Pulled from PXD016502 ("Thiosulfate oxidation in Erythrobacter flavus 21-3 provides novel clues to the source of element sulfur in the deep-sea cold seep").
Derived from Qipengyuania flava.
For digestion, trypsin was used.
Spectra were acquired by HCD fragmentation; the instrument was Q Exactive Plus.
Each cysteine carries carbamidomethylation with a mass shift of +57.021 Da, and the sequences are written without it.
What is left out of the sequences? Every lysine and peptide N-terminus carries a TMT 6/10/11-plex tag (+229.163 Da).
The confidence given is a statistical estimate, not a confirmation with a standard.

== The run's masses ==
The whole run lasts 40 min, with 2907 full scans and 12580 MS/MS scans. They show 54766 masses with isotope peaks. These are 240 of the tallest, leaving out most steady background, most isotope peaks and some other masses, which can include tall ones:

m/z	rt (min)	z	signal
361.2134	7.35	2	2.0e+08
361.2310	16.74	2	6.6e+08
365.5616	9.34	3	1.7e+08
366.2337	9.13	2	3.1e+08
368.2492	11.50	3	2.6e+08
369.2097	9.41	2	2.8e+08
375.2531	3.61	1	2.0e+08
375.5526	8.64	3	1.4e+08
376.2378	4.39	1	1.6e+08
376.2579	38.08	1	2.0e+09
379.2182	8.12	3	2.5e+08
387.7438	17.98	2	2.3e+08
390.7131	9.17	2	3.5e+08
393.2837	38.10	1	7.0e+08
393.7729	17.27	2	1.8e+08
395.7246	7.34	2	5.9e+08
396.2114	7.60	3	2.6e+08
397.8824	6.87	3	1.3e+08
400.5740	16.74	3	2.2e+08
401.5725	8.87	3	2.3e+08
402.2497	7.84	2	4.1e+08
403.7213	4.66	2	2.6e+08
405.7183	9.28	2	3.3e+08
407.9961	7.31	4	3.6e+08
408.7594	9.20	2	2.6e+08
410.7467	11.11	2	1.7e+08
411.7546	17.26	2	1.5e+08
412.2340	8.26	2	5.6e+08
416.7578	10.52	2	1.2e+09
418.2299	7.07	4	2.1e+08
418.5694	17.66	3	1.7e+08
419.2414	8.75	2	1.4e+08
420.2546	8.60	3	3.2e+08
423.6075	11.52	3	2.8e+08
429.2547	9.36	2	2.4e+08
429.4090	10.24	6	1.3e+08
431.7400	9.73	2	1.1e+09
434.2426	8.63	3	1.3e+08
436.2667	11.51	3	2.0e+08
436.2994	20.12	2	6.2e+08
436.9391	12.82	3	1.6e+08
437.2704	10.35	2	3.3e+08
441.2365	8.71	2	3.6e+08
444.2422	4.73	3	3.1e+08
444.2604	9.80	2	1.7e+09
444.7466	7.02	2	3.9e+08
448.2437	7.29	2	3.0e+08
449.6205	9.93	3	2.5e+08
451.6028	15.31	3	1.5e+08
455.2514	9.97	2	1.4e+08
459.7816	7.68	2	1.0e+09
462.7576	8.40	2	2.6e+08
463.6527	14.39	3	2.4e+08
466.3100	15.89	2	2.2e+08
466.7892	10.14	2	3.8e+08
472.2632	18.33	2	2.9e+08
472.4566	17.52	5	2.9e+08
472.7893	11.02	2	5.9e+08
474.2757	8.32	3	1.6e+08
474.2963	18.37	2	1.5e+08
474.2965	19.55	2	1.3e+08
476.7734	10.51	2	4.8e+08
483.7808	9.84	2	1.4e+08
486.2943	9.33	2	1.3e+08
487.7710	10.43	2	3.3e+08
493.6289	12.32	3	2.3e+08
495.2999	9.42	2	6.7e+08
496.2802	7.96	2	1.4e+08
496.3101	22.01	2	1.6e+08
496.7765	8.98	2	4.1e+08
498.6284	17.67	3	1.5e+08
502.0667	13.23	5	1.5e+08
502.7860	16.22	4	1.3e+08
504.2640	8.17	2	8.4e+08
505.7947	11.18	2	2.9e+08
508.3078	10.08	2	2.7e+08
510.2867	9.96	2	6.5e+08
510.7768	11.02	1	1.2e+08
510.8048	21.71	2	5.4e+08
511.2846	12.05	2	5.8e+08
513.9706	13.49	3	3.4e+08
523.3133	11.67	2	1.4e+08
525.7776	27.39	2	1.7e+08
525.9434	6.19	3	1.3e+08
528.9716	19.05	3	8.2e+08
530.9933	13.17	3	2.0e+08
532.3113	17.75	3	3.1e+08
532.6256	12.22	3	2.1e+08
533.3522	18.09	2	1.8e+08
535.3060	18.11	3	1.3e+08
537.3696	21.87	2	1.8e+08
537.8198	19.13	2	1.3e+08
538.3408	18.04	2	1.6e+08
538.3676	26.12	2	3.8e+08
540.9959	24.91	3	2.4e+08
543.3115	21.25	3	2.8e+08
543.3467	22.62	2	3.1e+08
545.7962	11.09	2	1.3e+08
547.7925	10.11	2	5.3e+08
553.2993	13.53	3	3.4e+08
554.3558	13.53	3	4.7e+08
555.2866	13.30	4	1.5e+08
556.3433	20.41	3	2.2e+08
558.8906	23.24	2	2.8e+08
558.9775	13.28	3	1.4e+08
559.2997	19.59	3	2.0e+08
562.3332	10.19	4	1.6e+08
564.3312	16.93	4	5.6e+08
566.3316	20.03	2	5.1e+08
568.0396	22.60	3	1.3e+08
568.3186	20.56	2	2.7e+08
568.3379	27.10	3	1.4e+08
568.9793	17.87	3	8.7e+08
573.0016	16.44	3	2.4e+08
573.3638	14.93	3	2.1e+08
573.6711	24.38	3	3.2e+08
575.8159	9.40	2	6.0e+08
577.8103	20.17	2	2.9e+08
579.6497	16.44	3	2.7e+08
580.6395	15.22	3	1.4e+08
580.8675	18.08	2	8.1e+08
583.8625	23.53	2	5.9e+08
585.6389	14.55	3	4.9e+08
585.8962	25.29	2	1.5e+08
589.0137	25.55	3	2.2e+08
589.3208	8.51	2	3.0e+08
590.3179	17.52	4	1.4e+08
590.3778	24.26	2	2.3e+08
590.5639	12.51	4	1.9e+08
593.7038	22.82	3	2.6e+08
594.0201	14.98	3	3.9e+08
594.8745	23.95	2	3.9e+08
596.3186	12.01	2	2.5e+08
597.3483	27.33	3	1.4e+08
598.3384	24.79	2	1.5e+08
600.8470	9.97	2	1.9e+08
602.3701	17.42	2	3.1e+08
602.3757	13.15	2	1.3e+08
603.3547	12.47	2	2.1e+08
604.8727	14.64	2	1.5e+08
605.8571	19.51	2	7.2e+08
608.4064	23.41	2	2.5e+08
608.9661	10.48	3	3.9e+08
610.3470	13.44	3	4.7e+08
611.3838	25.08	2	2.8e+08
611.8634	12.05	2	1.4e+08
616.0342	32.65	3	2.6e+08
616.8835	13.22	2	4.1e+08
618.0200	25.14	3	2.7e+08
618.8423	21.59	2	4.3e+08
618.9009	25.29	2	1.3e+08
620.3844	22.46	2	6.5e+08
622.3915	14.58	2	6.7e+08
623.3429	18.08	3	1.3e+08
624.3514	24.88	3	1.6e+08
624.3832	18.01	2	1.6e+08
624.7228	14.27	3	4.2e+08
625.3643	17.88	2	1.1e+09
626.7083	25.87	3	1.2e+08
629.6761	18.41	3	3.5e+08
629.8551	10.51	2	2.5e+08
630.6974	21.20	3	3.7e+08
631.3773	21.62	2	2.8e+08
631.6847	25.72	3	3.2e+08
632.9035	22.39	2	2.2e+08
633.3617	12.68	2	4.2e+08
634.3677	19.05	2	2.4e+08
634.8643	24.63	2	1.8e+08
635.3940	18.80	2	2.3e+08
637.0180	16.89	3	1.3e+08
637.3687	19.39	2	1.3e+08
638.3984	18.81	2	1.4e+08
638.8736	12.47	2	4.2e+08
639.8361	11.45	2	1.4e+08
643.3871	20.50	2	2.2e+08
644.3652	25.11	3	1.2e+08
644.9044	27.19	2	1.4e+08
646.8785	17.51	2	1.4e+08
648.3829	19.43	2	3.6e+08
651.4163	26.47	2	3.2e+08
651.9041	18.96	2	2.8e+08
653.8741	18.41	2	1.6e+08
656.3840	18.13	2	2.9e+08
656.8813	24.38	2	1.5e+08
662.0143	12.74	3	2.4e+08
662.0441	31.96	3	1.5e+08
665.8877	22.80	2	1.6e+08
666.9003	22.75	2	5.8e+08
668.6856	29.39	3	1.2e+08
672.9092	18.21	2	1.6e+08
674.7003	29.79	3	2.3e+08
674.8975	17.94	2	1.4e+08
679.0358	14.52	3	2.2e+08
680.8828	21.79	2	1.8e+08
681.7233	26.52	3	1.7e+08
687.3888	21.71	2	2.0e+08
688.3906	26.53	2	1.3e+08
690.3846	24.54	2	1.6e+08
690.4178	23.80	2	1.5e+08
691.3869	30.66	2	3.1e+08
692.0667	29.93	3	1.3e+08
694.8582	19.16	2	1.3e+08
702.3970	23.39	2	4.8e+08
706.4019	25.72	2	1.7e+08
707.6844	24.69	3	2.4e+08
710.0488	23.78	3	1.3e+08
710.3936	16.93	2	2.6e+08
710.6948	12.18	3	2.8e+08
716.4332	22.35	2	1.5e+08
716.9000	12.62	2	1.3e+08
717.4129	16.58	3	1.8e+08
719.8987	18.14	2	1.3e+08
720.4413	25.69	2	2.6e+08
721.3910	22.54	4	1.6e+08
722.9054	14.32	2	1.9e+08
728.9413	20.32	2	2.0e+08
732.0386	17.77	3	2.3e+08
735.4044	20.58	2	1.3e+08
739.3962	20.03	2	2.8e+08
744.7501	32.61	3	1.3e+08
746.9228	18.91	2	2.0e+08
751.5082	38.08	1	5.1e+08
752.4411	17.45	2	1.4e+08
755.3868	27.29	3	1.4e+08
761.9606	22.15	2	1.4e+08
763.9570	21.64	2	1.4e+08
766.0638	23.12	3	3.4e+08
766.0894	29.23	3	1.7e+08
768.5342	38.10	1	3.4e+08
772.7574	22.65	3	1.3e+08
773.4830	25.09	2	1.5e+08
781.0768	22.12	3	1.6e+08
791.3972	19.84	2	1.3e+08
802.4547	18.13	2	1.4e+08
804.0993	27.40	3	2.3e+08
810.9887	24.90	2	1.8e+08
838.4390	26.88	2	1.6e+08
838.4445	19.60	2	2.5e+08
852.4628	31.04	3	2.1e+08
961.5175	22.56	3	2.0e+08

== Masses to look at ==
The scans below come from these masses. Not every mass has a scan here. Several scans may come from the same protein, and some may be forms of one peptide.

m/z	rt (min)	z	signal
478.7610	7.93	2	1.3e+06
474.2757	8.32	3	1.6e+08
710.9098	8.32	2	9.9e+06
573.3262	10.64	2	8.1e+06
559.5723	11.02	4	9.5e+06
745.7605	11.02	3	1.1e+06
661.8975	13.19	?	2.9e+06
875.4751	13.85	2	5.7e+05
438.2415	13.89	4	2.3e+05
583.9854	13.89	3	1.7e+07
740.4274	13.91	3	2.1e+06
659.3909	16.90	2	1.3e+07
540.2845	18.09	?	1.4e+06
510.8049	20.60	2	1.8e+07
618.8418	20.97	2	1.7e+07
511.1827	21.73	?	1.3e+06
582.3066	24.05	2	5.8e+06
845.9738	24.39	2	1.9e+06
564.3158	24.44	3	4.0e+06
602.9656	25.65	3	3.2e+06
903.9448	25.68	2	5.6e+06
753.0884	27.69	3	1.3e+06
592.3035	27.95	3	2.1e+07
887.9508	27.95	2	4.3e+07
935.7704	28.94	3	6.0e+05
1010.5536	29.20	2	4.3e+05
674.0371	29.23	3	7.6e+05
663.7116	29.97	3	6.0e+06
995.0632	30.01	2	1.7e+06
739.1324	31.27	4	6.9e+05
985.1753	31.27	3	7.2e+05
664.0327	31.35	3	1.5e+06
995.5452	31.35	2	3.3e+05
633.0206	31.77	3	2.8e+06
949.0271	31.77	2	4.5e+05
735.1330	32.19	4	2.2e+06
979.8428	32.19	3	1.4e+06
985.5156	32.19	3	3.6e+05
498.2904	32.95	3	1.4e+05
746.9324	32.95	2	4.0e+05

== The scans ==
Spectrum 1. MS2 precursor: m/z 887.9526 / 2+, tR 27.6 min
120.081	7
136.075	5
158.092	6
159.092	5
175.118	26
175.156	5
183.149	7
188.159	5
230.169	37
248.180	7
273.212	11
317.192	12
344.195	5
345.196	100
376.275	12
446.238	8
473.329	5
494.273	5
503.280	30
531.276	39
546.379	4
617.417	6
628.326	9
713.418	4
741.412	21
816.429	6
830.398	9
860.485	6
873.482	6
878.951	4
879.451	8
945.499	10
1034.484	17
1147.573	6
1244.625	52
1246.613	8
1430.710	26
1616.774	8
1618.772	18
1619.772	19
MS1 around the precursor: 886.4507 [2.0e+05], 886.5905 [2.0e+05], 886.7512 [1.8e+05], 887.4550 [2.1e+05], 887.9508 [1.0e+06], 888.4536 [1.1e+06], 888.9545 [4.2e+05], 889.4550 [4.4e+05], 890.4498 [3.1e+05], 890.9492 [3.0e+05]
Match: DWPIFGPASEEAAR (99%)
Protein: DsbA family protein (D0Y83_01425, A0A5P6N7T8, Qipengyuania flava)
Peak labels: F immonium at 120.081, y1-NH3 at 158.092, W immonium at 159.092, y1 at 175.118, intact tag at 230.169, y3 at 317.192, b1 at 345.196, y4 at 446.238, a2 at 503.280, b2 at 531.276, b3 at 628.326, a4 at 713.418, b4 at 741.412, y8 at 830.398, precursor-H2O 2+ at 878.951, precursor-H2O 2+ M+1 at 879.451, b6 at 945.499, y10 at 1034.484, y11 at 1147.573, y12 at 1244.625, y13 at 1430.710

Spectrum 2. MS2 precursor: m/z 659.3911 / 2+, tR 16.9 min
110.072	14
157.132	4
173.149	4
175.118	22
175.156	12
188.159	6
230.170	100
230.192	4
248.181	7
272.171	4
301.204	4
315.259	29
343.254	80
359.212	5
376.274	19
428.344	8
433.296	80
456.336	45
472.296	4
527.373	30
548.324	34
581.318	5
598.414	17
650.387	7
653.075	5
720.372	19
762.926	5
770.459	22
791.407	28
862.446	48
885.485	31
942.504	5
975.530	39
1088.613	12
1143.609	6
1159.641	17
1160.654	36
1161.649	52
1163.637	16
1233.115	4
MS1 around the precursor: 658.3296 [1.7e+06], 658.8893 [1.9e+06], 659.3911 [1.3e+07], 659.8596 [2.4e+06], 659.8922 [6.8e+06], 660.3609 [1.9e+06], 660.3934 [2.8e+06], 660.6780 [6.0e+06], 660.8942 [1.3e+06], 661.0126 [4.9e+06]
Match: LIAAGDDGK (99%)
Protein: Single-stranded-DNA-specific exonuclease RecJ (recJ, A0A5P6NC30, Qipengyuania flava)
Peak labels: intact tag at 230.170, a1 at 315.259, b1 at 343.254, y1 at 376.274, a2 at 428.344, y2 at 433.296, b2 at 456.336, b3 at 527.373, y3 at 548.324, b4 at 598.414, precursor-H2O 2+ at 650.387, y5 at 720.372, b6 at 770.459, y6 at 791.407, y7 at 862.446, b7 at 885.485, b8 at 942.504, y8 at 975.530

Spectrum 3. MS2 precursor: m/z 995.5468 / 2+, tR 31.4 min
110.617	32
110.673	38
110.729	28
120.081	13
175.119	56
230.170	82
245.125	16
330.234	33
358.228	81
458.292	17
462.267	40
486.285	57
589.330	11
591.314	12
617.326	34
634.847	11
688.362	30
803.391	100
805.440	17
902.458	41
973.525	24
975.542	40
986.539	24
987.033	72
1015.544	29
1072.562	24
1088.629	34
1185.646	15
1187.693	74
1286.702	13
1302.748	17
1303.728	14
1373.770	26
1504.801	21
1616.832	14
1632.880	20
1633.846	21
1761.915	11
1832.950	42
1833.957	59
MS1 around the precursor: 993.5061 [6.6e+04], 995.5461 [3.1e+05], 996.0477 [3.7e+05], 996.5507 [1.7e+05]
Match: QQMADVLGLTIETVSR (99%)
Protein: Crp/Fnr family transcriptional regulator (D0Y83_08570, A0A5P6NBG3, Qipengyuania flava)
Peak labels: y1 at 175.119, intact tag at 230.170, y2-NH3 at 245.125, a1 at 330.234, b1 at 358.228, a2 at 458.292, y4 at 462.267, b2 at 486.285, a3 at 589.330, y5 at 591.314, b3 at 617.326, b4 at 688.362, b5 at 803.391, y7 at 805.440, b6 at 902.458, y9 at 975.542, precursor-H2O 2+ at 986.539, precursor-NH3 2+ at 987.033, b7 at 1015.544, b8 at 1072.562, y10 at 1088.629, b9 at 1185.646, y11 at 1187.693, b10 at 1286.702, y13 at 1373.770, y14 at 1504.801

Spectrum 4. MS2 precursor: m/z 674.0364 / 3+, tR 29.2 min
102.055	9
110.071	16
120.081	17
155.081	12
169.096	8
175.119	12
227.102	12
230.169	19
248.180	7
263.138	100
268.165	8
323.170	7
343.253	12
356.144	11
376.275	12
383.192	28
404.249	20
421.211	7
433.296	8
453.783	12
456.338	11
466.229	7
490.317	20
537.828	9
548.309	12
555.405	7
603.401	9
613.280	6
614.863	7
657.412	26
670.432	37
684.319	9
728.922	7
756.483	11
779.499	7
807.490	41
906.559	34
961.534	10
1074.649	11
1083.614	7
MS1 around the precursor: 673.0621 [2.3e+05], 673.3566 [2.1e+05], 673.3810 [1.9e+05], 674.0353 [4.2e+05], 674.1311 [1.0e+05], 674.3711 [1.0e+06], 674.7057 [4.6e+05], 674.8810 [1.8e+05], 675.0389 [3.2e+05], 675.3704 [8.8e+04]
Match: LIVDHVPAPGLDTEAPF (99%)
Protein: Large ribosomal subunit assembly factor BipA (typA, A0A3T1CKK6, Qipengyuania flava)
Peak labels: E immonium at 102.055, H immonium at 110.071, F immonium at 120.081, internal-PG at 155.081, internal-PA at 169.096, intact tag at 230.169, y2 at 263.138, internal-VPA at 268.165, internal-PAPG at 323.170, b1 at 343.253, internal-PGLD at 383.192, b5 2+ at 404.249, b6 2+ at 453.783, b2 at 456.338, b8 2+ at 537.828, b3 at 555.405, internal-PGLDTE at 613.280, b10 2+ at 614.863, b4 at 670.432, b12 2+ at 728.922, a5 at 779.499, b5 at 807.490, b6 at 906.559, b8 at 1074.649

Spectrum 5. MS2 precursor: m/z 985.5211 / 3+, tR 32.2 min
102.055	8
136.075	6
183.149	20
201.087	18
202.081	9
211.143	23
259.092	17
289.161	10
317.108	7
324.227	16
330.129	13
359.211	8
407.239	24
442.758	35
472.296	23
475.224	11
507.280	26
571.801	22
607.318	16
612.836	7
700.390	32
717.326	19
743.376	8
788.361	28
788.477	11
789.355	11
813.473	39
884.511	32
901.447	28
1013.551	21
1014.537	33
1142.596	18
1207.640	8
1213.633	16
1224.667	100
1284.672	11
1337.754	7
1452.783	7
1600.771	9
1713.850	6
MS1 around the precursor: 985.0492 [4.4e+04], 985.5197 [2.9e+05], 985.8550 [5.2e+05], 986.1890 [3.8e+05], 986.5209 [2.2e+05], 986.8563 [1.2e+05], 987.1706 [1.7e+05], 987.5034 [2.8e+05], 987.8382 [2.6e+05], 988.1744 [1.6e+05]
Match: ELPMLAEEAANSDIP(+15.99)ILLANQGENR via the M+1 peak (90%)
Protein: TlpA family protein disulfide reductase (D0Y83_01420, A0A5P6N805, Qipengyuania flava)
Peak labels: E immonium at 102.055, internal-LP-CO at 183.149, internal-AE at 201.087, internal-NS at 202.081, internal-LP at 211.143, internal-EE at 259.092, y2 at 289.161, internal-NSD at 317.108, internal-AEE at 330.129, b1 at 359.211, b2 at 472.296, y4 at 475.224, b4 at 700.390, y6 at 717.326, y7 at 788.361, b5 at 813.473, b6 at 884.511, y8 at 901.447, b7 at 1013.551, y9 at 1014.537, b8 at 1142.596, b9 at 1213.633, b10 at 1284.672, b13 at 1600.771, b14 at 1713.850

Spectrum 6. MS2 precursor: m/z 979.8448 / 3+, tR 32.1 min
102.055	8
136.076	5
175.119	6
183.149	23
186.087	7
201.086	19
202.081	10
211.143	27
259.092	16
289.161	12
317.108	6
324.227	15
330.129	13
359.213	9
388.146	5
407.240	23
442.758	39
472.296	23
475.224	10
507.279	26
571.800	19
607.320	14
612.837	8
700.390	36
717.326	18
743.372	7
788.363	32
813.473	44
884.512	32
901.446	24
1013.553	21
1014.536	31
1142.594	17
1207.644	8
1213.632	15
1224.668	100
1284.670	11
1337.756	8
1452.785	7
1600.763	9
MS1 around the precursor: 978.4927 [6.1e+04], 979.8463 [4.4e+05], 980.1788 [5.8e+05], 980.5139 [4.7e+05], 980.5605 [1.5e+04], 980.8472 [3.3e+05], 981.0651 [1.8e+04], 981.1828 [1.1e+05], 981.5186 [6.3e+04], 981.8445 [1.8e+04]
Match: ELPMLAEEAANSDIPILLANQGENR (99%)
Protein: TlpA family protein disulfide reductase (D0Y83_01420, A0A5P6N805, Qipengyuania flava)
Peak labels: E immonium at 102.055, y1 at 175.119, internal-LP-CO at 183.149, internal-AN at 186.087, internal-AE at 201.086, internal-NS at 202.081, internal-LP at 211.143, internal-EE at 259.092, y2 at 289.161, internal-NSD at 317.108, internal-IPI at 324.227, internal-AEE at 330.129, b1 at 359.213, internal-ANSD at 388.146, b2 at 472.296, y4 at 475.224, y11 2+ at 612.837, b4 at 700.390, y6 at 717.326, y7 at 788.363, b5 at 813.473, b6 at 884.512, y8 at 901.446, b7 at 1013.553, y9 at 1014.536, b8 at 1142.594, y11-NH3 at 1207.644, b9 at 1213.632, y11 at 1224.668, b10 at 1284.670, y12 at 1337.756, y13 at 1452.785, b13 at 1600.763

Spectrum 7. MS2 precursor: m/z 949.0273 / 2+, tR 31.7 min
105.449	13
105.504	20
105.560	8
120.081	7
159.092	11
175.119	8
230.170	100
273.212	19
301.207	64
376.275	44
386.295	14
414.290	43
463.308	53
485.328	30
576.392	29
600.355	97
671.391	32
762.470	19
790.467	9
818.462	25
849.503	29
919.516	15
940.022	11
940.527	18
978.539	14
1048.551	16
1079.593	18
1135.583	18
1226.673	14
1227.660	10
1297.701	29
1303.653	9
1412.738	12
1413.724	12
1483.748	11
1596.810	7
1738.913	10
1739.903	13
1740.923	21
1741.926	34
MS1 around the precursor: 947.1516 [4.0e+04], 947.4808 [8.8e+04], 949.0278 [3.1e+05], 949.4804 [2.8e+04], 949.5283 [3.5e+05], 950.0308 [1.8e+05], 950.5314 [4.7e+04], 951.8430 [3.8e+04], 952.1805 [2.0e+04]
Match: ALADAFTESWLSK (99%)
Protein: FMN dependent NADH:quinone oxidoreductase (azoR, A0A5P6NFE8, Qipengyuania flava)
Peak labels: F immonium at 120.081, W immonium at 159.092, intact tag at 230.170, a1 at 273.212, b1 at 301.207, y1 at 376.275, a2 at 386.295, b2 at 414.290, y2 at 463.308, b3 at 485.328, y3 at 576.392, b4 at 600.355, b5 at 671.391, y4 at 762.470, a6 at 790.467, b6 at 818.462, y5 at 849.503, b7 at 919.516, precursor-H2O 2+ at 940.022, precursor-H2O 2+ M+1 at 940.527, y6 at 978.539, b8 at 1048.551, y7 at 1079.593, b9 at 1135.583, y8 at 1226.673, y9 at 1297.701, b10-H2O at 1303.653, y10 at 1412.738

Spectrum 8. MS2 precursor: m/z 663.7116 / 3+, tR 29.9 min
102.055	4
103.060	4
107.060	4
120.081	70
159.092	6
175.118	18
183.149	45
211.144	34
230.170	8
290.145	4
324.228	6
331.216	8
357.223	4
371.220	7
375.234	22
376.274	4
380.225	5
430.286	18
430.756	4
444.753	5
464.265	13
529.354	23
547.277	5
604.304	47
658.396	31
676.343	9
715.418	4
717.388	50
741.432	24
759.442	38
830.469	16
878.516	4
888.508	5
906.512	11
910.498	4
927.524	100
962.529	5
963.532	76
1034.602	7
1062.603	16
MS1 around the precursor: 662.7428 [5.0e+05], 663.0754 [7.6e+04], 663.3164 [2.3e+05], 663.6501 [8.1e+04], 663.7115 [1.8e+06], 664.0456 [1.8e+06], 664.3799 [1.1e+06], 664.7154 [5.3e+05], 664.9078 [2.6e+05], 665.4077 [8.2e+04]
Match: TVVETFGVPLLGGDTVR (99%)
Protein: Thiamine-monophosphate kinase (thiL, A0A5P6NAZ6, Qipengyuania flava)
Peak labels: E immonium at 102.055, F immonium at 120.081, y1 at 175.118, internal-PL-CO at 183.149, internal-PL at 211.144, intact tag at 230.170, internal-PLL at 324.228, b1 at 331.216, y3-H2O at 357.223, y3 at 375.234, b2 at 430.286, y9 2+ at 464.265, b3 at 529.354, y5 at 547.277, y6 at 604.304, b4 at 658.396, y7 at 717.388, b5-H2O at 741.432, b5 at 759.442, y8 at 830.469, a6 at 878.516, b6-H2O at 888.508, b6 at 906.512, y9-NH3 at 910.498, y9 at 927.524, b7 at 963.532, a8 at 1034.602, b8 at 1062.603

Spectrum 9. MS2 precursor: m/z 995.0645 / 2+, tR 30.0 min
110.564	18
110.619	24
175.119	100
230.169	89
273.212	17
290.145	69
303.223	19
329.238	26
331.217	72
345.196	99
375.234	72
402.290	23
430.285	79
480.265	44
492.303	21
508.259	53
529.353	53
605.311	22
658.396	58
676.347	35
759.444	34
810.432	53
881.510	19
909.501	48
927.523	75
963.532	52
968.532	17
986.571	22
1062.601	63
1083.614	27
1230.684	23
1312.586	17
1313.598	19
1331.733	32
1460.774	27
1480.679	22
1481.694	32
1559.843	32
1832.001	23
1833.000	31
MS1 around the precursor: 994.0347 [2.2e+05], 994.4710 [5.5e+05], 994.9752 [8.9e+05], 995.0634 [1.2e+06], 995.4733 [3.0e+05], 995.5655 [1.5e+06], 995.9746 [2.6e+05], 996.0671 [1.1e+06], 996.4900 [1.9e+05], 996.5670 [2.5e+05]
The same neutral mass as scan 8, at another charge and at about the same time. Shared peaks include scan 8's b3, b4, b5, b7, b8, y1, y3 and y9.
Match: TVVETFGVPLLGGDTVR (99%)
Protein: Thiamine-monophosphate kinase (thiL, A0A5P6NAZ6, Qipengyuania flava)
Peak labels: y1 at 175.119, intact tag at 230.169, a1 at 303.223, b1 at 331.217, y3 at 375.234, a2 at 402.290, b2 at 430.285, b3 at 529.353, b4 at 658.396, b5 at 759.444, y9 at 927.523, b7 at 963.532, b8 at 1062.601, y11 at 1083.614, y12 at 1230.684, y13 at 1331.733, y14 at 1460.774, y15 at 1559.843
Likely also present: DYPAPFFWASTADDR (2+), giving y2 at 290.145, b2 at 508.259, b3 at 605.311, b4 at 676.347, y11 at 1312.586, y13 at 1480.679

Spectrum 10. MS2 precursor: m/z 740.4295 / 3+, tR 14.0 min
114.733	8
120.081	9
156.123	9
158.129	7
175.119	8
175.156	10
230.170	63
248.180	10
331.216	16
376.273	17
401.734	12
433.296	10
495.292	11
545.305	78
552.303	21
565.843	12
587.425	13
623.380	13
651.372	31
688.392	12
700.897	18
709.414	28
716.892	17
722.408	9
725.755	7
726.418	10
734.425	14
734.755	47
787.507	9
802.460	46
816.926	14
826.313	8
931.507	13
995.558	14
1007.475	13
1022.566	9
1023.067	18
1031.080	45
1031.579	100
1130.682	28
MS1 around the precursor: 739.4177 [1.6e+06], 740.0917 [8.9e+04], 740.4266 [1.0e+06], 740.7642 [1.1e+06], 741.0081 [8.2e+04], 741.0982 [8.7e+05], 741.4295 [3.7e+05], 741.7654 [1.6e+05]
Match: KAELTEMRPSGQGK (90%)
Protein: Large ribosomal subunit assembly factor BipA (typA, A0A3T1CKK6, Qipengyuania flava)
Peak labels: intact tag at 230.170, y1 at 376.273, y6 2+ at 401.734, y2 at 433.296, y8 2+ at 545.305, b6 2+ at 565.843, b1 at 587.425, b8-NH3 2+ at 700.897, b8 2+ at 709.414, y11 2+ at 716.892, precursor-H2O 3+ at 734.425, precursor-NH3 3+ at 734.755, b3 at 787.507, y6 at 802.460, y13 2+ at 816.926, b6 at 1130.682

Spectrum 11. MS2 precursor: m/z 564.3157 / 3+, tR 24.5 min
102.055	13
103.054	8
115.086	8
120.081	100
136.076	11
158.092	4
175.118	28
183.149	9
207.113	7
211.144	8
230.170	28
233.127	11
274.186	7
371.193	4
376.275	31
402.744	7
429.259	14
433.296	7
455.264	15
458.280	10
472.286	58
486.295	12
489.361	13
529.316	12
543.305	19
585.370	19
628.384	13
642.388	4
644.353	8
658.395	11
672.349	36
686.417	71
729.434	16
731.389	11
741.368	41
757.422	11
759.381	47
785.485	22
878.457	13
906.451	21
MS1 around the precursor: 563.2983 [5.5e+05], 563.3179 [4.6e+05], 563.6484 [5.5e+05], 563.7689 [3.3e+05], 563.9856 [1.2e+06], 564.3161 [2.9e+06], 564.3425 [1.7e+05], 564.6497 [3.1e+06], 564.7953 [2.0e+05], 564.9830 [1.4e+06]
Match: AGAGGESFVTLPLSR (99%)
Protein: Crp/Fnr family transcriptional regulator (D0Y83_08570, A0A5P6NBG3, Qipengyuania flava)
Peak labels: E immonium at 102.055, F immonium at 120.081, y1-NH3 at 158.092, y1 at 175.118, internal-LP-CO at 183.149, internal-LP at 211.144, intact tag at 230.170, y4-NH3 at 455.264, y4 at 472.286, b5 at 543.305, y5 at 585.370, a6 at 644.353, b6 at 672.349, y6 at 686.417, a7 at 731.389, b7-H2O at 741.368, b7 at 759.381, y7 at 785.485, a8 at 878.457, b8 at 906.451

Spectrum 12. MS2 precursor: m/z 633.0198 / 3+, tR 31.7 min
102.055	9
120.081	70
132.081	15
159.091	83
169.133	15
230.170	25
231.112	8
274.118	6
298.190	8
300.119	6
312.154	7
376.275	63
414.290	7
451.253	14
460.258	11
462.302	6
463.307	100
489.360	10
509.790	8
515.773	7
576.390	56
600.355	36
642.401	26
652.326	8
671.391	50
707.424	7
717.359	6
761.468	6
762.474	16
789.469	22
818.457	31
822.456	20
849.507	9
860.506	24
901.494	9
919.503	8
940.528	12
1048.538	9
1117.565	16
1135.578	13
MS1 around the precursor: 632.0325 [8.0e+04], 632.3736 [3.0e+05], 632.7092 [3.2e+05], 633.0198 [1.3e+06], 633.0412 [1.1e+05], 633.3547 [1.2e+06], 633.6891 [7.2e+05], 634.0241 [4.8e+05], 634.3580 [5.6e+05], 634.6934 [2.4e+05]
The same neutral mass as scan 7, in a different charge state and at about the same time. The peaks in common include scan 7's b7, b8, b9, y1, y2, y3, y4 and y5.
Match: ALADAFTESWLSK (99%)
Protein: FMN dependent NADH:quinone oxidoreductase (azoR, A0A5P6NFE8, Qipengyuania flava)
Peak labels: E immonium at 102.055, F immonium at 120.081, W immonium at 159.091, intact tag at 230.170, internal-SW at 274.118, y1 at 376.275, b2 at 414.290, y2 at 463.307, y3 at 576.390, b4 at 600.355, b5 at 671.391, y4 at 762.474, b6 at 818.457, y5 at 849.507, b7-H2O at 901.494, b7 at 919.503, b8 at 1048.538, b9-H2O at 1117.565, b9 at 1135.578

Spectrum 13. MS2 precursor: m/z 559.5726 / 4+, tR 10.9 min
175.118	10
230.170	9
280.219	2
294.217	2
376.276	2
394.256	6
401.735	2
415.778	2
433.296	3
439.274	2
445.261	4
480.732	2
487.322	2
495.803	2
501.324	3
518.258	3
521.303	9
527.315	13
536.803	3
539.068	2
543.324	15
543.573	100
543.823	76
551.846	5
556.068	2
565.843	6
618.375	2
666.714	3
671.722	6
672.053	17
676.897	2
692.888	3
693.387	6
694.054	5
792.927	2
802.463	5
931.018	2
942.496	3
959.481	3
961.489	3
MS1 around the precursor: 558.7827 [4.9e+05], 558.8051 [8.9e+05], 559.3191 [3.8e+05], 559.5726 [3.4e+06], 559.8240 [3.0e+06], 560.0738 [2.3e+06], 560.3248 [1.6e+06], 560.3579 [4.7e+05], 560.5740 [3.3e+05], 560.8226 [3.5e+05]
Against scan 10, the neutral mass is about 15.99 Da heavier. The peaks in common include that scan's b6 2+, y1, y2, y6 and y6 2+.
Match: KAELTEM(+15.99)RPSGQGK (90%)
Protein: Large ribosomal subunit assembly factor BipA (typA, A0A3T1CKK6, Qipengyuania flava)
Peak labels: intact tag at 230.170, b1 2+ at 294.217, y1 at 376.276, b3 2+ at 394.256, y6 2+ at 401.735, y2 at 433.296, b5 2+ at 501.324, precursor-CH4SO 4+ at 543.573, precursor-CH4SO 4+ M+1 at 543.823, b6 2+ at 565.843, y4 at 618.375, y6 at 802.463

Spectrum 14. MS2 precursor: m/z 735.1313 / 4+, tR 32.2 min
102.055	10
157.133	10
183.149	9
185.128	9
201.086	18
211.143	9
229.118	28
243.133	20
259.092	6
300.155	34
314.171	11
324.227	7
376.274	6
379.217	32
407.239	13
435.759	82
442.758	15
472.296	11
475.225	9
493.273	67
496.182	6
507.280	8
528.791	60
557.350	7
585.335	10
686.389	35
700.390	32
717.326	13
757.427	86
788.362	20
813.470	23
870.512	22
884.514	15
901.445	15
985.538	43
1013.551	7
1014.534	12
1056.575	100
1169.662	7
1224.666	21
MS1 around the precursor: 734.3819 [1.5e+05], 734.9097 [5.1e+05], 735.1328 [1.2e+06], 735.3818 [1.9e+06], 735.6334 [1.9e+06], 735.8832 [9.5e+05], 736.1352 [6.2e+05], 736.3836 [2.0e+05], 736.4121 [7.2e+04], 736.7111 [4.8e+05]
Same neutral mass as scan 6, at another charge and at about the same time. Recurring here: that scan's b6, b7, y4, y6, y7, y8, y9 and y11.
Match: ELPMLAEEAANSDIPILLANQGENR (90%)
Protein: TlpA family protein disulfide reductase (D0Y83_01420, A0A5P6N805, Qipengyuania flava)
Peak labels: E immonium at 102.055, b2 at 472.296, y4 at 475.225, b4 at 700.390, y6 at 717.326, y7 at 788.362, b5 at 813.470, b6 at 884.514, y8 at 901.445, b7 at 1013.551, y9 at 1014.534, y11 at 1224.666

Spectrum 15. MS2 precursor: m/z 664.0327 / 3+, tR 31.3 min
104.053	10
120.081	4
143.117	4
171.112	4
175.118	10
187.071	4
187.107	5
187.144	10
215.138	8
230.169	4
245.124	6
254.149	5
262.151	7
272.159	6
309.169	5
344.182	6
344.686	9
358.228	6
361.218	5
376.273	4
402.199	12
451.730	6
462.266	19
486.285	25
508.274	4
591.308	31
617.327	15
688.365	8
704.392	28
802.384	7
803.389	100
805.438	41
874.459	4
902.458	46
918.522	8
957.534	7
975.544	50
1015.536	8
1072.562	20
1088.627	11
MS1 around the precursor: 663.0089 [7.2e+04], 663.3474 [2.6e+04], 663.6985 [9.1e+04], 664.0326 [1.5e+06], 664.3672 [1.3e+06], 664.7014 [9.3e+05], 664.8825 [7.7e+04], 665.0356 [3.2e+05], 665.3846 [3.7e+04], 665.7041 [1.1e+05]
Same neutral mass as scan 3, in a different charge state and at about the same time. The peaks in common include scan 3's b7, b8, y1, y4, y5, y7, y9 and y10.
Match: QQMADVLGLTIETVSR (99%)
Protein: Crp/Fnr family transcriptional regulator (D0Y83_08570, A0A5P6NBG3, Qipengyuania flava)
Peak labels: M immonium at 104.053, internal-LG-CO at 143.117, internal-LG at 171.112, y1 at 175.118, internal-AD at 187.071, internal-VS at 187.107, internal-LT-CO at 187.144, internal-LT at 215.138, intact tag at 230.169, y2-NH3 at 245.124, internal-GLT-H2O at 254.149, y2 at 262.151, internal-GLT at 272.159, y6-NH3 2+ at 344.182, b1 at 358.228, y3 at 361.218, y4 at 462.266, b2 at 486.285, y5 at 591.308, b3 at 617.327, b4 at 688.365, y6 at 704.392, b5 at 803.389, y7 at 805.438, a6 at 874.459, b6 at 902.458, y8 at 918.522, y9-H2O at 957.534, y9 at 975.544, b7 at 1015.536, b8 at 1072.562, y10 at 1088.627

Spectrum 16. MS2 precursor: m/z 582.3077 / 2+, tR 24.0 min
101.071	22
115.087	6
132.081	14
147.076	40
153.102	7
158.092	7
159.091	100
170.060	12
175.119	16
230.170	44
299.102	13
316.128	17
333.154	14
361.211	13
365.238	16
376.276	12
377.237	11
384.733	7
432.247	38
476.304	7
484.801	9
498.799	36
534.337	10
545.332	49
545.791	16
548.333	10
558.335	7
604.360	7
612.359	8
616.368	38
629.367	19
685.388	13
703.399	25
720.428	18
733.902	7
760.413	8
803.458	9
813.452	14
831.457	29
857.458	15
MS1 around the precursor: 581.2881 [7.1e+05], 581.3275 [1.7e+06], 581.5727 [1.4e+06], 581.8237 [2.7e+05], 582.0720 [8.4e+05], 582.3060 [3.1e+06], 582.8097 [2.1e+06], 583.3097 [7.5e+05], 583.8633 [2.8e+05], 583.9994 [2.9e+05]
Match: MAIASQWQ (99%)
Protein: DsbA family protein (D0Y83_01425, A0A5P6N7T8, Qipengyuania flava)
Peak labels: Q immonium at 101.071, y1 at 147.076, W immonium at 159.091, intact tag at 230.170, y2-NH3 at 316.128, y2 at 333.154, b1 at 361.211, b2 at 432.247, b3 at 545.332, b4 at 616.368, b5-H2O at 685.388, b5 at 703.399, a6 at 803.458, b6-H2O at 813.452, b6 at 831.457

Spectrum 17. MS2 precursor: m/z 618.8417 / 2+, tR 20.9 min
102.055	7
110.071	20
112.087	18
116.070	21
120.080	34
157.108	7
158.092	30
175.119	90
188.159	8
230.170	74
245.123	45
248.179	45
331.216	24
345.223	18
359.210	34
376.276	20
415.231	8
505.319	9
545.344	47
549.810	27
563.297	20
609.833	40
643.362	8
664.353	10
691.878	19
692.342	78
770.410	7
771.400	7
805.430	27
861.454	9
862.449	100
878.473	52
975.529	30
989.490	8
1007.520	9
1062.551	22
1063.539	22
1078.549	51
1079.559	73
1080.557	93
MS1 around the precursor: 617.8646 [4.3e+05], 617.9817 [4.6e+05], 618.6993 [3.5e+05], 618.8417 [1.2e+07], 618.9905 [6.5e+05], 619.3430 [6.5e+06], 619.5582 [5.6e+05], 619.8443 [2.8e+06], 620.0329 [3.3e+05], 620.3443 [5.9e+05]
Match: EGFELGISR (99%)
Protein: Large ribosomal subunit assembly factor BipA (typA, A0A3T1CKK6, Qipengyuania flava)
Peak labels: E immonium at 102.055, R-NH3 immonium at 112.087, F immonium at 120.080, y1-H2O at 157.108, y1-NH3 at 158.092, y1 at 175.119, intact tag at 230.170, y2-NH3 at 245.123, a1 at 331.216, b1 at 359.210, y4-NH3 at 415.231, y5 at 545.344, b3 at 563.297, precursor-H2O 2+ at 609.833, b4 at 692.342, b5 at 805.430, y8-NH3 at 861.454, b6 at 862.449, y8 at 878.473, b7 at 975.529, b8 at 1062.551

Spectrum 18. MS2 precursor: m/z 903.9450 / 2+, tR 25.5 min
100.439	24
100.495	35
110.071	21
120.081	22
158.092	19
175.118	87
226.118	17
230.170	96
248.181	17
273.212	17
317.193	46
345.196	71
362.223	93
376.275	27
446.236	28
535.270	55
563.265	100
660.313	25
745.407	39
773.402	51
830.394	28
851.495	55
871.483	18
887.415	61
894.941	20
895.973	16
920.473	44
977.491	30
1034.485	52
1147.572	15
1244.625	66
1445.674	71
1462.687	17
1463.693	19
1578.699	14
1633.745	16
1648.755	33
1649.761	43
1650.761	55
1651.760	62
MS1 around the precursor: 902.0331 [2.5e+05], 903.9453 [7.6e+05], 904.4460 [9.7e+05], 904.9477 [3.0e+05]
Relative to scan 1, the neutral mass is about 31.98 Da heavier. Shared peaks include that scan's b1, y1, y3, y4, y8, y10, y11 and y12. Moved by the same mass: that scan's b2 to 563.265, b3 to 660.313, b4 to 773.402, b6 to 977.491, y13 to 1462.687.
Match: DW(+31.99)PIFGPASEEAAR (90%)
Protein: DsbA family protein (D0Y83_01425, A0A5P6N7T8, Qipengyuania flava)
Peak labels: F immonium at 120.081, y1-NH3 at 158.092, y1 at 175.118, internal-GPA at 226.118, intact tag at 230.170, y3 at 317.193, b1 at 345.196, y4 at 446.236, a2 at 535.270, b2 at 563.265, b3 at 660.313, a4 at 745.407, b4 at 773.402, y8 at 830.394, y9 at 887.415, precursor-H2O 2+ at 894.941, b5 at 920.473, b6 at 977.491, y10 at 1034.485, y11 at 1147.572, y12 at 1244.625, y13-NH3 at 1445.674, y13 at 1462.687, y13 M+1 at 1463.693

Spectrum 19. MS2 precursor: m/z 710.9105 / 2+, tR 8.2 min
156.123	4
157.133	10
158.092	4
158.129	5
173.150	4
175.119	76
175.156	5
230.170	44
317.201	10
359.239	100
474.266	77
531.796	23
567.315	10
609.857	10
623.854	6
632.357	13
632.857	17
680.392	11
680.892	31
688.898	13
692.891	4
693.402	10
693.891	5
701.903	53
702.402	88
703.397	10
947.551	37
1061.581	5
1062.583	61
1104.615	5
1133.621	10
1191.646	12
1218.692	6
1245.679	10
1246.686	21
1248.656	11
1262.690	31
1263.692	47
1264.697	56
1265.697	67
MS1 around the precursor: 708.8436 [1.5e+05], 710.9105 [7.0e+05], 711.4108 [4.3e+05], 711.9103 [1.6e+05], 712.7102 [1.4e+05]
Match: STGKDDAIR (98%)
Protein: Large ribosomal subunit assembly factor BipA (typA, A0A3T1CKK6, Qipengyuania flava)
Peak labels: y1-NH3 at 158.092, y1 at 175.119, intact tag at 230.170, b1 at 317.201, y3 at 359.239, y4 at 474.266, b6 2+ at 531.796, b7 2+ at 567.315, b8 2+ at 623.854, precursor-H2O 2+ at 701.903, precursor-NH3 2+ at 702.402, b5 at 947.551, b6 at 1062.583, y8 at 1104.615, b7 at 1133.621, b8 at 1246.686

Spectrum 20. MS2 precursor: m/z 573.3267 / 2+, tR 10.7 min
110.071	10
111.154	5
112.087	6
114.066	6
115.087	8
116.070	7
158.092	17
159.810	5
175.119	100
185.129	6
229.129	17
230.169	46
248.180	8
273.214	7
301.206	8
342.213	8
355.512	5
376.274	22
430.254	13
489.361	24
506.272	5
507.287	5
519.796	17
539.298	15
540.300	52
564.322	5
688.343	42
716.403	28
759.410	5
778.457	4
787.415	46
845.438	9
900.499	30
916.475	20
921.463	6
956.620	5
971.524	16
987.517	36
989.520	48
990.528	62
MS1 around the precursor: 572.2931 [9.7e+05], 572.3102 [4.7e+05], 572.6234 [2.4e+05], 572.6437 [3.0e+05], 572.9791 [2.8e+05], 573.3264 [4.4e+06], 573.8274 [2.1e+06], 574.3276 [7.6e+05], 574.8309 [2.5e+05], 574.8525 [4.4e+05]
Match: AEGSGGVLAR (99%)
Protein: FMN dependent NADH:quinone oxidoreductase (azoR, A0A5P6NFE8, Qipengyuania flava)
Peak labels: R-NH3 immonium at 112.087, y1-NH3 at 158.092, y1 at 175.119, internal-LA at 185.129, y2-NH3 at 229.129, intact tag at 230.169, a1 at 273.214, b1 at 301.206, y3-NH3 at 342.213, b2 at 430.254, precursor-H2O 2+ at 564.322, b6 at 688.343, y8 at 716.403, b7 at 787.415, y9 at 845.438, b8 at 900.499, b9 at 971.524

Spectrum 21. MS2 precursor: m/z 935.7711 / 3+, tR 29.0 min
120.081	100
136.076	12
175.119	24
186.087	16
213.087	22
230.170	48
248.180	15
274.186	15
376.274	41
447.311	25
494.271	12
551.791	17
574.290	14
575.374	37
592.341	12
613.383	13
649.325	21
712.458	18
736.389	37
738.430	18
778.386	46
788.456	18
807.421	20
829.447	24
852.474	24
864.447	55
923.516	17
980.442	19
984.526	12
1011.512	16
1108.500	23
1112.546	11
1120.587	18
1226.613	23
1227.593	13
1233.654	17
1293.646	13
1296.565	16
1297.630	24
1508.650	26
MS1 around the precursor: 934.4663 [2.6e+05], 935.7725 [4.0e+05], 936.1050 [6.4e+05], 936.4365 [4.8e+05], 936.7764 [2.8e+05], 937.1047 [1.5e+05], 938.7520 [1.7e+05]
Match: LMFDAGFTNAPDSTGASDGFGNEVR (99%)
Protein: Porin (D0Y83_10060, A0A5P6NCB4, Qipengyuania flava)
Peak labels: F immonium at 120.081, y1 at 175.119, internal-NA at 186.087, internal-PD at 213.087, intact tag at 230.170, y2 at 274.186, y5 at 574.290, b4 at 736.389, y7 at 778.386, b5 at 807.421, b6 at 864.447, y9 at 980.442, b7 at 1011.512, y11 at 1108.500, b8 at 1112.546, b9 at 1226.613, y13 at 1296.565, b10 at 1297.630, y15 at 1508.650

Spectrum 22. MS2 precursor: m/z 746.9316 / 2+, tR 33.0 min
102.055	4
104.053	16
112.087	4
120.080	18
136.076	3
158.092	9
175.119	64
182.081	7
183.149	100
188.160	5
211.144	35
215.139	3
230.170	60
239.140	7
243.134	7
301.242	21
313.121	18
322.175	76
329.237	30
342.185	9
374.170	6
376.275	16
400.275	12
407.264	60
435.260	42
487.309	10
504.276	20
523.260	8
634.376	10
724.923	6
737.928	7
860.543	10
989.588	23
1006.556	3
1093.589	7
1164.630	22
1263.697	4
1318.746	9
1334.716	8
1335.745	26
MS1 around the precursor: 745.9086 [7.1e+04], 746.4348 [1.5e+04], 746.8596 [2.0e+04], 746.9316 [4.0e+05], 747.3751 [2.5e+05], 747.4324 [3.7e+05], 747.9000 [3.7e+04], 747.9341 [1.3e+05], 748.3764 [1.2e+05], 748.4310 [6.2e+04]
Match: VASFLLELTDR (99%)
Protein: Crp/Fnr family transcriptional regulator (D0Y83_08570, A0A5P6NBG3, Qipengyuania flava)
Peak labels: E immonium at 102.055, R-NH3 immonium at 112.087, F immonium at 120.080, y1-NH3 at 158.092, y1 at 175.119, intact tag at 230.170, a1 at 301.242, b1 at 329.237, y3-NH3 at 374.170, b2 at 400.275, b3 at 487.309, y4 at 504.276, b4 at 634.376, precursor-H2O 2+ at 737.928, b6 at 860.543, b7 at 989.588, y8 at 1006.556, y9 at 1093.589, y10 at 1164.630, b10 at 1318.746

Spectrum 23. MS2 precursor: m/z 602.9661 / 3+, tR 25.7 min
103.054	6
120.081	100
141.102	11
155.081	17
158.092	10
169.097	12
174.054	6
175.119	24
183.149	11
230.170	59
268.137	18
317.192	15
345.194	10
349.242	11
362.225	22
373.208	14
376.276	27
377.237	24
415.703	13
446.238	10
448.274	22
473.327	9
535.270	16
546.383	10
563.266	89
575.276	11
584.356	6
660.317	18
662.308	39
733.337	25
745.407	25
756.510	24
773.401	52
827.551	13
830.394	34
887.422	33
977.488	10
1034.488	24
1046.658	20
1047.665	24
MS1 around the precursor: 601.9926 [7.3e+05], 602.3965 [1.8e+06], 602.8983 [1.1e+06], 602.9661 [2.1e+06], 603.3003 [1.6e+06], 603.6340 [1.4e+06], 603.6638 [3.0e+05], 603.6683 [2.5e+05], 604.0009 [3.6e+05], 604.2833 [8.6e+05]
Same neutral mass as scan 18, at another charge and at about the same time. The peaks in common include that scan's b4, b6, y1, y3, y4, y8, y9 and y10.
Match: DW(+31.99)PIFGPASEEAAR (90%)
Protein: DsbA family protein (D0Y83_01425, A0A5P6N7T8, Qipengyuania flava)
Peak labels: F immonium at 120.081, internal-PA-CO at 141.102, internal-GP at 155.081, y1-NH3 at 158.092, internal-PA at 169.097, y1 at 175.119, intact tag at 230.170, y3 at 317.192, b1 at 345.194, y8 2+ at 415.703, y4 at 446.238, a2 at 535.270, b2 at 563.266, y5 at 575.276, b3 at 660.317, y6 at 662.308, y7 at 733.337, a4 at 745.407, b4 at 773.401, y8 at 830.394, y9 at 887.422, b6 at 977.488, y10 at 1034.488

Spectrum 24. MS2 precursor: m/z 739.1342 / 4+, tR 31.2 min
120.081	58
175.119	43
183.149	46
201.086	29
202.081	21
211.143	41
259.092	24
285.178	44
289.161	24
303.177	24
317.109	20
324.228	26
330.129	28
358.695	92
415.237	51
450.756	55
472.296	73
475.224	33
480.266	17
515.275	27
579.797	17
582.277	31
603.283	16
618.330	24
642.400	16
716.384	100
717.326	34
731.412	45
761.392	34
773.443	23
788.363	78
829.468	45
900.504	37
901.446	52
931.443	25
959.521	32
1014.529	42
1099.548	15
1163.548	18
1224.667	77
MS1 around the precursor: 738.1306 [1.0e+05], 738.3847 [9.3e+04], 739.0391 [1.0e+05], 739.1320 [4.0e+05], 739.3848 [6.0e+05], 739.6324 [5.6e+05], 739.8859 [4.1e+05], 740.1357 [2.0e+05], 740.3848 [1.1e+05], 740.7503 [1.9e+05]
Relative to scan 6, this peptide measures about 16.00 Da heavier. Shared peaks include scan 6's y1, y2, y4, y6, y7, y8, y9 and y11. Moved by the same mass: scan 6's b4 to 716.384, b5 to 829.468, b6 to 900.504.
Match: ELPM(+15.99)LAEEAANSDIPILLANQGENR (99%)
Protein: TlpA family protein disulfide reductase (D0Y83_01420, A0A5P6N805, Qipengyuania flava)
Peak labels: y1 at 175.119, internal-LP-CO at 183.149, internal-AE at 201.086, internal-NS at 202.081, internal-LP at 211.143, internal-EE at 259.092, y2 at 289.161, internal-NSD at 317.109, internal-IPI at 324.228, internal-AEE at 330.129, b2 at 472.296, y4 at 475.224, y5 at 603.283, b4 at 716.384, y6 at 717.326, y7 at 788.363, b5 at 829.468, b6 at 900.504, y8 at 901.446, y9 at 1014.529, y11 at 1224.667

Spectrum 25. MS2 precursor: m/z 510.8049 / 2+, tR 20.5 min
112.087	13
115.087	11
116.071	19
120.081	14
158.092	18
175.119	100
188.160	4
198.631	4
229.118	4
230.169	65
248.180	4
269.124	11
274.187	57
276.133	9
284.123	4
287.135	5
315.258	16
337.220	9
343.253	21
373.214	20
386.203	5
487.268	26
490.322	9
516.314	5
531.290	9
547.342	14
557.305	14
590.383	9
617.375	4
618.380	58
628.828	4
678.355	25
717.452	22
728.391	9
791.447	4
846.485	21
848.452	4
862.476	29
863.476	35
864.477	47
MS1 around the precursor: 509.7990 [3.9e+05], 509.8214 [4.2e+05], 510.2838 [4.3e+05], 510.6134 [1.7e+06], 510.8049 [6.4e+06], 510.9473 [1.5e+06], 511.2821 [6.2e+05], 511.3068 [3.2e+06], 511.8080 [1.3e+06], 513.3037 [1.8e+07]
Match: LFGAVER (90%)
Protein: SsrA-binding protein (smpB, A0A222ETY0, Qipengyuania flava)
Peak labels: R-NH3 immonium at 112.087, F immonium at 120.081, y1-NH3 at 158.092, y1 at 175.119, internal-VE at 229.118, intact tag at 230.169, internal-FGA at 276.133, y2-NH3 at 287.135, a1 at 315.258, b1 at 343.253, y3-NH3 at 386.203, b2 at 490.322, y5 at 531.290, b3 at 547.342, a4 at 590.383, b4 at 618.380, y6 at 678.355, b5 at 717.452, b6 at 846.485

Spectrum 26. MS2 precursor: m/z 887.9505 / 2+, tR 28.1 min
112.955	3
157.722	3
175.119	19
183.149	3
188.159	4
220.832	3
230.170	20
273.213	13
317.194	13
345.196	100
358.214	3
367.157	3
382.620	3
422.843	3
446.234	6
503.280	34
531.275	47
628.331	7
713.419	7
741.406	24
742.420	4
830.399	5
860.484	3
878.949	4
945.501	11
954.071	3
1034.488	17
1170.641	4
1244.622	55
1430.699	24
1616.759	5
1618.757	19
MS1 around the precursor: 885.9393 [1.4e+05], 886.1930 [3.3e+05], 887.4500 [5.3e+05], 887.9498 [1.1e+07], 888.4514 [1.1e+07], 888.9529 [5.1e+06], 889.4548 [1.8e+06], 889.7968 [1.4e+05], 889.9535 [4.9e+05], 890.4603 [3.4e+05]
The same precursor as scan 1. Shared peaks include scan 1's b6, y1, y3, y4, y8, y10, y12 and y13.
Match: DWPIFGPASEEAAR (99%)
Protein: DsbA family protein (D0Y83_01425, A0A5P6N7T8, Qipengyuania flava)
Peak labels: y1 at 175.119, intact tag at 230.170, y3 at 317.194, b1 at 345.196, internal-PIF at 358.214, y4 at 446.234, a2 at 503.280, b2 at 531.275, b3 at 628.331, a4 at 713.419, b4 at 741.406, y8 at 830.399, precursor-H2O 2+ at 878.949, b6 at 945.501, y10 at 1034.488, y12 at 1244.622, y13 at 1430.699

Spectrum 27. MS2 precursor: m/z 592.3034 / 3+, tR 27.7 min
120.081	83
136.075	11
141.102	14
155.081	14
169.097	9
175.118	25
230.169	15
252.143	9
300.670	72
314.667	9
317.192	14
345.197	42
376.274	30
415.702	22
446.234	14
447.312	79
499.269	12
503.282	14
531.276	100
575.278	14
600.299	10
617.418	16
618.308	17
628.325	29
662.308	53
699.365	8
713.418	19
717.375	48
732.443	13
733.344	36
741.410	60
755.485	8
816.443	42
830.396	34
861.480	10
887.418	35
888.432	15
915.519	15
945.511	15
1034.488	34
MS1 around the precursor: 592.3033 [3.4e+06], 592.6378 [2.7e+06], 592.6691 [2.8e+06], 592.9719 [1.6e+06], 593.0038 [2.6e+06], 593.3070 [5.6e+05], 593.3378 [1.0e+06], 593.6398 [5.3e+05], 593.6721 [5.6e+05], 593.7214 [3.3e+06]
The same neutral mass as scan 26, at another charge and at about the same time. Recurring here: that scan's b2, b3, b4, y1, y3, y4, y8 and y10.
Match: DWPIFGPASEEAAR (99%)
Protein: DsbA family protein (D0Y83_01425, A0A5P6N7T8, Qipengyuania flava)
Peak labels: F immonium at 120.081, internal-PA-CO at 141.102, internal-GP at 155.081, internal-PA at 169.097, y1 at 175.118, intact tag at 230.169, y3 at 317.192, b1 at 345.197, y8 2+ at 415.702, y4 at 446.234, a2 at 503.282, b2 at 531.276, y5 at 575.278, b3 at 628.325, y6 at 662.308, a4 at 713.418, y7 at 733.344, b4 at 741.410, y8 at 830.396, y9 at 887.418, y10 at 1034.488
Likely also present: DWSVVVEDGIAK (3+), giving y1 at 376.274, y2 at 447.312, y4 at 617.418, b3 at 618.308, b4 at 717.375, y5 at 732.443, b5 at 816.443, y6 at 861.480

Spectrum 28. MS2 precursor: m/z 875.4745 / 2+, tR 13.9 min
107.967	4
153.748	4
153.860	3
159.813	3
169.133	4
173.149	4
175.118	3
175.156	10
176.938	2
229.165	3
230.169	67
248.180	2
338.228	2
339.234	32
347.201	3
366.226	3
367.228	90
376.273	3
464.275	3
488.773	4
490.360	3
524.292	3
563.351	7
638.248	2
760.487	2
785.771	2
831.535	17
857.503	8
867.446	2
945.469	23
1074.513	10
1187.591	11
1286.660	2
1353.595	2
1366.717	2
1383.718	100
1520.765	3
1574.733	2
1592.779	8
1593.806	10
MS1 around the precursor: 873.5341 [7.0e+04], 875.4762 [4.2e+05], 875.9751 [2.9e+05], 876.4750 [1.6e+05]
Match: HPVLEGGGALNEATR (99%)
Protein: OmpA-like domain-containing protein (EKJ_23370, A0A3T1CKM5, Qipengyuania flava)
Peak labels: y1 at 175.118, intact tag at 230.169, a1 at 339.234, y3 at 347.201, b1 at 367.228, b2 at 464.275, b8 2+ at 488.773, b9 2+ at 524.292, b3 at 563.351, y10 at 945.469, y11 at 1074.513, y12 at 1187.591, y13 at 1286.660, y14 at 1383.718

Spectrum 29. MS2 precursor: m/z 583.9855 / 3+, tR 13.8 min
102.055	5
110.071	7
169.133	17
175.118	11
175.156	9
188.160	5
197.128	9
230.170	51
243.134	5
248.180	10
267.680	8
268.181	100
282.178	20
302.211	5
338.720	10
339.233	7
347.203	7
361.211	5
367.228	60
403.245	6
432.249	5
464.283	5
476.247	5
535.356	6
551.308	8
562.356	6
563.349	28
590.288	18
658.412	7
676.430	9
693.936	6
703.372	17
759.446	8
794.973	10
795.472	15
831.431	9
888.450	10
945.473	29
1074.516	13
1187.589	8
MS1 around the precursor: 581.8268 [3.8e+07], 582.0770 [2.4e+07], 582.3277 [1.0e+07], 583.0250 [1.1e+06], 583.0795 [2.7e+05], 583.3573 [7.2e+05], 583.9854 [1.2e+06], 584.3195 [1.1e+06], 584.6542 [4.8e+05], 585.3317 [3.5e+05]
The same neutral mass as scan 28, in a different charge state and at about the same time. Shared peaks include scan 28's b1, b2, b3, y1, y3, y10, y11 and y12.
Match: HPVLEGGGALNEATR (99%)
Protein: OmpA-like domain-containing protein (EKJ_23370, A0A3T1CKM5, Qipengyuania flava)
Peak labels: E immonium at 102.055, H immonium at 110.071, internal-PV-CO at 169.133, y1 at 175.118, internal-PV at 197.128, intact tag at 230.170, internal-LE at 243.134, b3 2+ at 282.178, b4 2+ at 338.720, a1 at 339.233, y3 at 347.203, b1 at 367.228, b5 2+ at 403.245, b2 at 464.283, y4 at 476.247, a3 at 535.356, b3 at 563.349, y5 at 590.288, b4 at 676.430, y6 at 703.372, y8 at 831.431, y9 at 888.450, y10 at 945.473, y11 at 1074.516, y12 at 1187.589

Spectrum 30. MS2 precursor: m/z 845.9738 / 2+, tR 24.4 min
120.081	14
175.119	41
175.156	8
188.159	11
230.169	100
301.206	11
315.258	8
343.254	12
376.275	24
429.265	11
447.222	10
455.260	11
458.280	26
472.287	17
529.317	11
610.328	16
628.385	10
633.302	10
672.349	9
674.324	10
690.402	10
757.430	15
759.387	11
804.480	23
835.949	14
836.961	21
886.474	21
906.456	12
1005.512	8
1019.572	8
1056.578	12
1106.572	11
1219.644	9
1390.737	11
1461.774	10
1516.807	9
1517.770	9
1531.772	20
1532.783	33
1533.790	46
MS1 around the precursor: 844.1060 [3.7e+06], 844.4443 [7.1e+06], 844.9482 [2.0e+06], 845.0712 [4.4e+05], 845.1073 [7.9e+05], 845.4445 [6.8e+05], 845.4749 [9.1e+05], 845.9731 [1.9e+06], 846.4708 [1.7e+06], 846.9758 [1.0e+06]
Same neutral mass as scan 11, at another charge and at about the same time. Shared peaks include that scan's b6, b7, b8, y1 and y4.
Match: AGAGGESFVTLPLSR (90%)
Protein: Crp/Fnr family transcriptional regulator (D0Y83_08570, A0A5P6NBG3, Qipengyuania flava)
Peak labels: F immonium at 120.081, y1 at 175.119, intact tag at 230.169, b1 at 301.206, b3 at 429.265, y4-NH3 at 455.260, y4 at 472.287, b6 at 672.349, b7 at 759.387, precursor-H2O 2+ at 836.961, b8 at 906.456, b9 at 1005.512, y9 at 1019.572, b10 at 1106.572, b11 at 1219.644, y14 at 1390.737, b14 at 1516.807

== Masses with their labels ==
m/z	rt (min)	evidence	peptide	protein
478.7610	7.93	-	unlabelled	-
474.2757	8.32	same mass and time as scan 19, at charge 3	STGKDDAIR	typA
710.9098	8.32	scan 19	STGKDDAIR	typA
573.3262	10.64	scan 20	AEGSGGVLAR	azoR
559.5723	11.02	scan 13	KAELTEM(+15.99)RPSGQGK	typA
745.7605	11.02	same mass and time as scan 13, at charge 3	KAELTEM(+15.99)RPSGQGK	typA
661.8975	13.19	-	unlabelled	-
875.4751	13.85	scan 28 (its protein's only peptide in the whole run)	HPVLEGGGALNEATR	OmpA-like domain-containing protein (A0A3T1CKM5) (rests on one peptide)
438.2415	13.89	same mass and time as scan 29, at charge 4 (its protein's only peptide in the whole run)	HPVLEGGGALNEATR	OmpA-like domain-containing protein (A0A3T1CKM5) (rests on one peptide)
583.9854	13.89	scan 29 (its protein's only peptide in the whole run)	HPVLEGGGALNEATR	OmpA-like domain-containing protein (A0A3T1CKM5) (rests on one peptide)
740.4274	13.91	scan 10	KAELTEMRPSGQGK	typA
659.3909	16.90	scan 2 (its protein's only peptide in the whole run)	LIAAGDDGK	recJ (rests on one peptide)
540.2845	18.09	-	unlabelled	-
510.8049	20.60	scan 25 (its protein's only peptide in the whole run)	LFGAVER	smpB (rests on one peptide)
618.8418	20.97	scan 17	EGFELGISR	typA
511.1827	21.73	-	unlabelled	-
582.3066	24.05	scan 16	MAIASQWQ	DsbA family protein (A0A5P6N7T8)
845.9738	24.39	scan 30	AGAGGESFVTLPLSR	Crp/Fnr family transcriptional regulator (A0A5P6NBG3)
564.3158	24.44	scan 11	AGAGGESFVTLPLSR	Crp/Fnr family transcriptional regulator (A0A5P6NBG3)
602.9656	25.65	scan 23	DW(+31.99)PIFGPASEEAAR	DsbA family protein (A0A5P6N7T8)
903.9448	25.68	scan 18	DW(+31.99)PIFGPASEEAAR	DsbA family protein (A0A5P6N7T8)
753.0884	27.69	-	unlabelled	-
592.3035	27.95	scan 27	DWPIFGPASEEAAR	DsbA family protein (A0A5P6N7T8)
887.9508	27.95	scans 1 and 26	DWPIFGPASEEAAR	DsbA family protein (A0A5P6N7T8)
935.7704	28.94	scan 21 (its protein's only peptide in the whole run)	LMFDAGFTNAPDSTGASDGFGNEVR	Porin (A0A5P6NCB4) (rests on one peptide)
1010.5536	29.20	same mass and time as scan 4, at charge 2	LIVDHVPAPGLDTEAPF	typA
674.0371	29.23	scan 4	LIVDHVPAPGLDTEAPF	typA
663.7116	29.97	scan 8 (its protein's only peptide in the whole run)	TVVETFGVPLLGGDTVR	thiL (rests on one peptide)
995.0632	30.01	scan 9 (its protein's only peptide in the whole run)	TVVETFGVPLLGGDTVR	thiL (rests on one peptide)
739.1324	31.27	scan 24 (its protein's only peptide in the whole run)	ELPM(+15.99)LAEEAANSDIPILLANQGENR	TlpA family protein disulfide reductase (A0A5P6N805) (rests on one peptide)
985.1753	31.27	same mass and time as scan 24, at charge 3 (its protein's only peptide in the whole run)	ELPM(+15.99)LAEEAANSDIPILLANQGENR	TlpA family protein disulfide reductase (A0A5P6N805) (rests on one peptide)
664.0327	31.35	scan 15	QQMADVLGLTIETVSR	Crp/Fnr family transcriptional regulator (A0A5P6NBG3)
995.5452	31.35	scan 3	QQMADVLGLTIETVSR	Crp/Fnr family transcriptional regulator (A0A5P6NBG3)
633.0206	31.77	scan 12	ALADAFTESWLSK	azoR
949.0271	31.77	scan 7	ALADAFTESWLSK	azoR
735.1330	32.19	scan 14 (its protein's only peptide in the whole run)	ELPMLAEEAANSDIPILLANQGENR	TlpA family protein disulfide reductase (A0A5P6N805) (rests on one peptide)
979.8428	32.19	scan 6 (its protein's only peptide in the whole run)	ELPMLAEEAANSDIPILLANQGENR	TlpA family protein disulfide reductase (A0A5P6N805) (rests on one peptide)
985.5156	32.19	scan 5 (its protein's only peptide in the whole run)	ELPMLAEEAANSDIP(+15.99)ILLANQGENR via the M+1 peak	TlpA family protein disulfide reductase (A0A5P6N805) (rests on one peptide)
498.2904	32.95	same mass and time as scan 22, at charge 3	VASFLLELTDR	Crp/Fnr family transcriptional regulator (A0A5P6NBG3)
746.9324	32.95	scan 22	VASFLLELTDR	Crp/Fnr family transcriptional regulator (A0A5P6NBG3)

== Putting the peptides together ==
- Scans 1, 16, 18, 23, 26 and 27: 2 peptides of DsbA family protein (D0Y83_01425, A0A5P6N7T8, Qipengyuania flava). These scans cover residues 107-128 of its 233 residues.
- Scans 3, 11, 15, 22 and 30: 3 peptides of Crp/Fnr family transcriptional regulator (D0Y83_08570, A0A5P6NBG3, Qipengyuania flava). These scans cover residues 160-170 and 174-204 of its 236 residues.
- Scans 4, 10, 13, 17 and 19: 4 peptides of Large ribosomal subunit assembly factor BipA (typA, A0A3T1CKK6, Qipengyuania flava). These scans cover residues 189-205, 377-385, 424-437 and 548-556 of its 606 residues.
- Scans 7, 12 and 20: 2 peptides of FMN dependent NADH:quinone oxidoreductase (azoR, A0A5P6NFE8, Qipengyuania flava). These scans cover residues 20-32 and 227-236 of its 236 residues.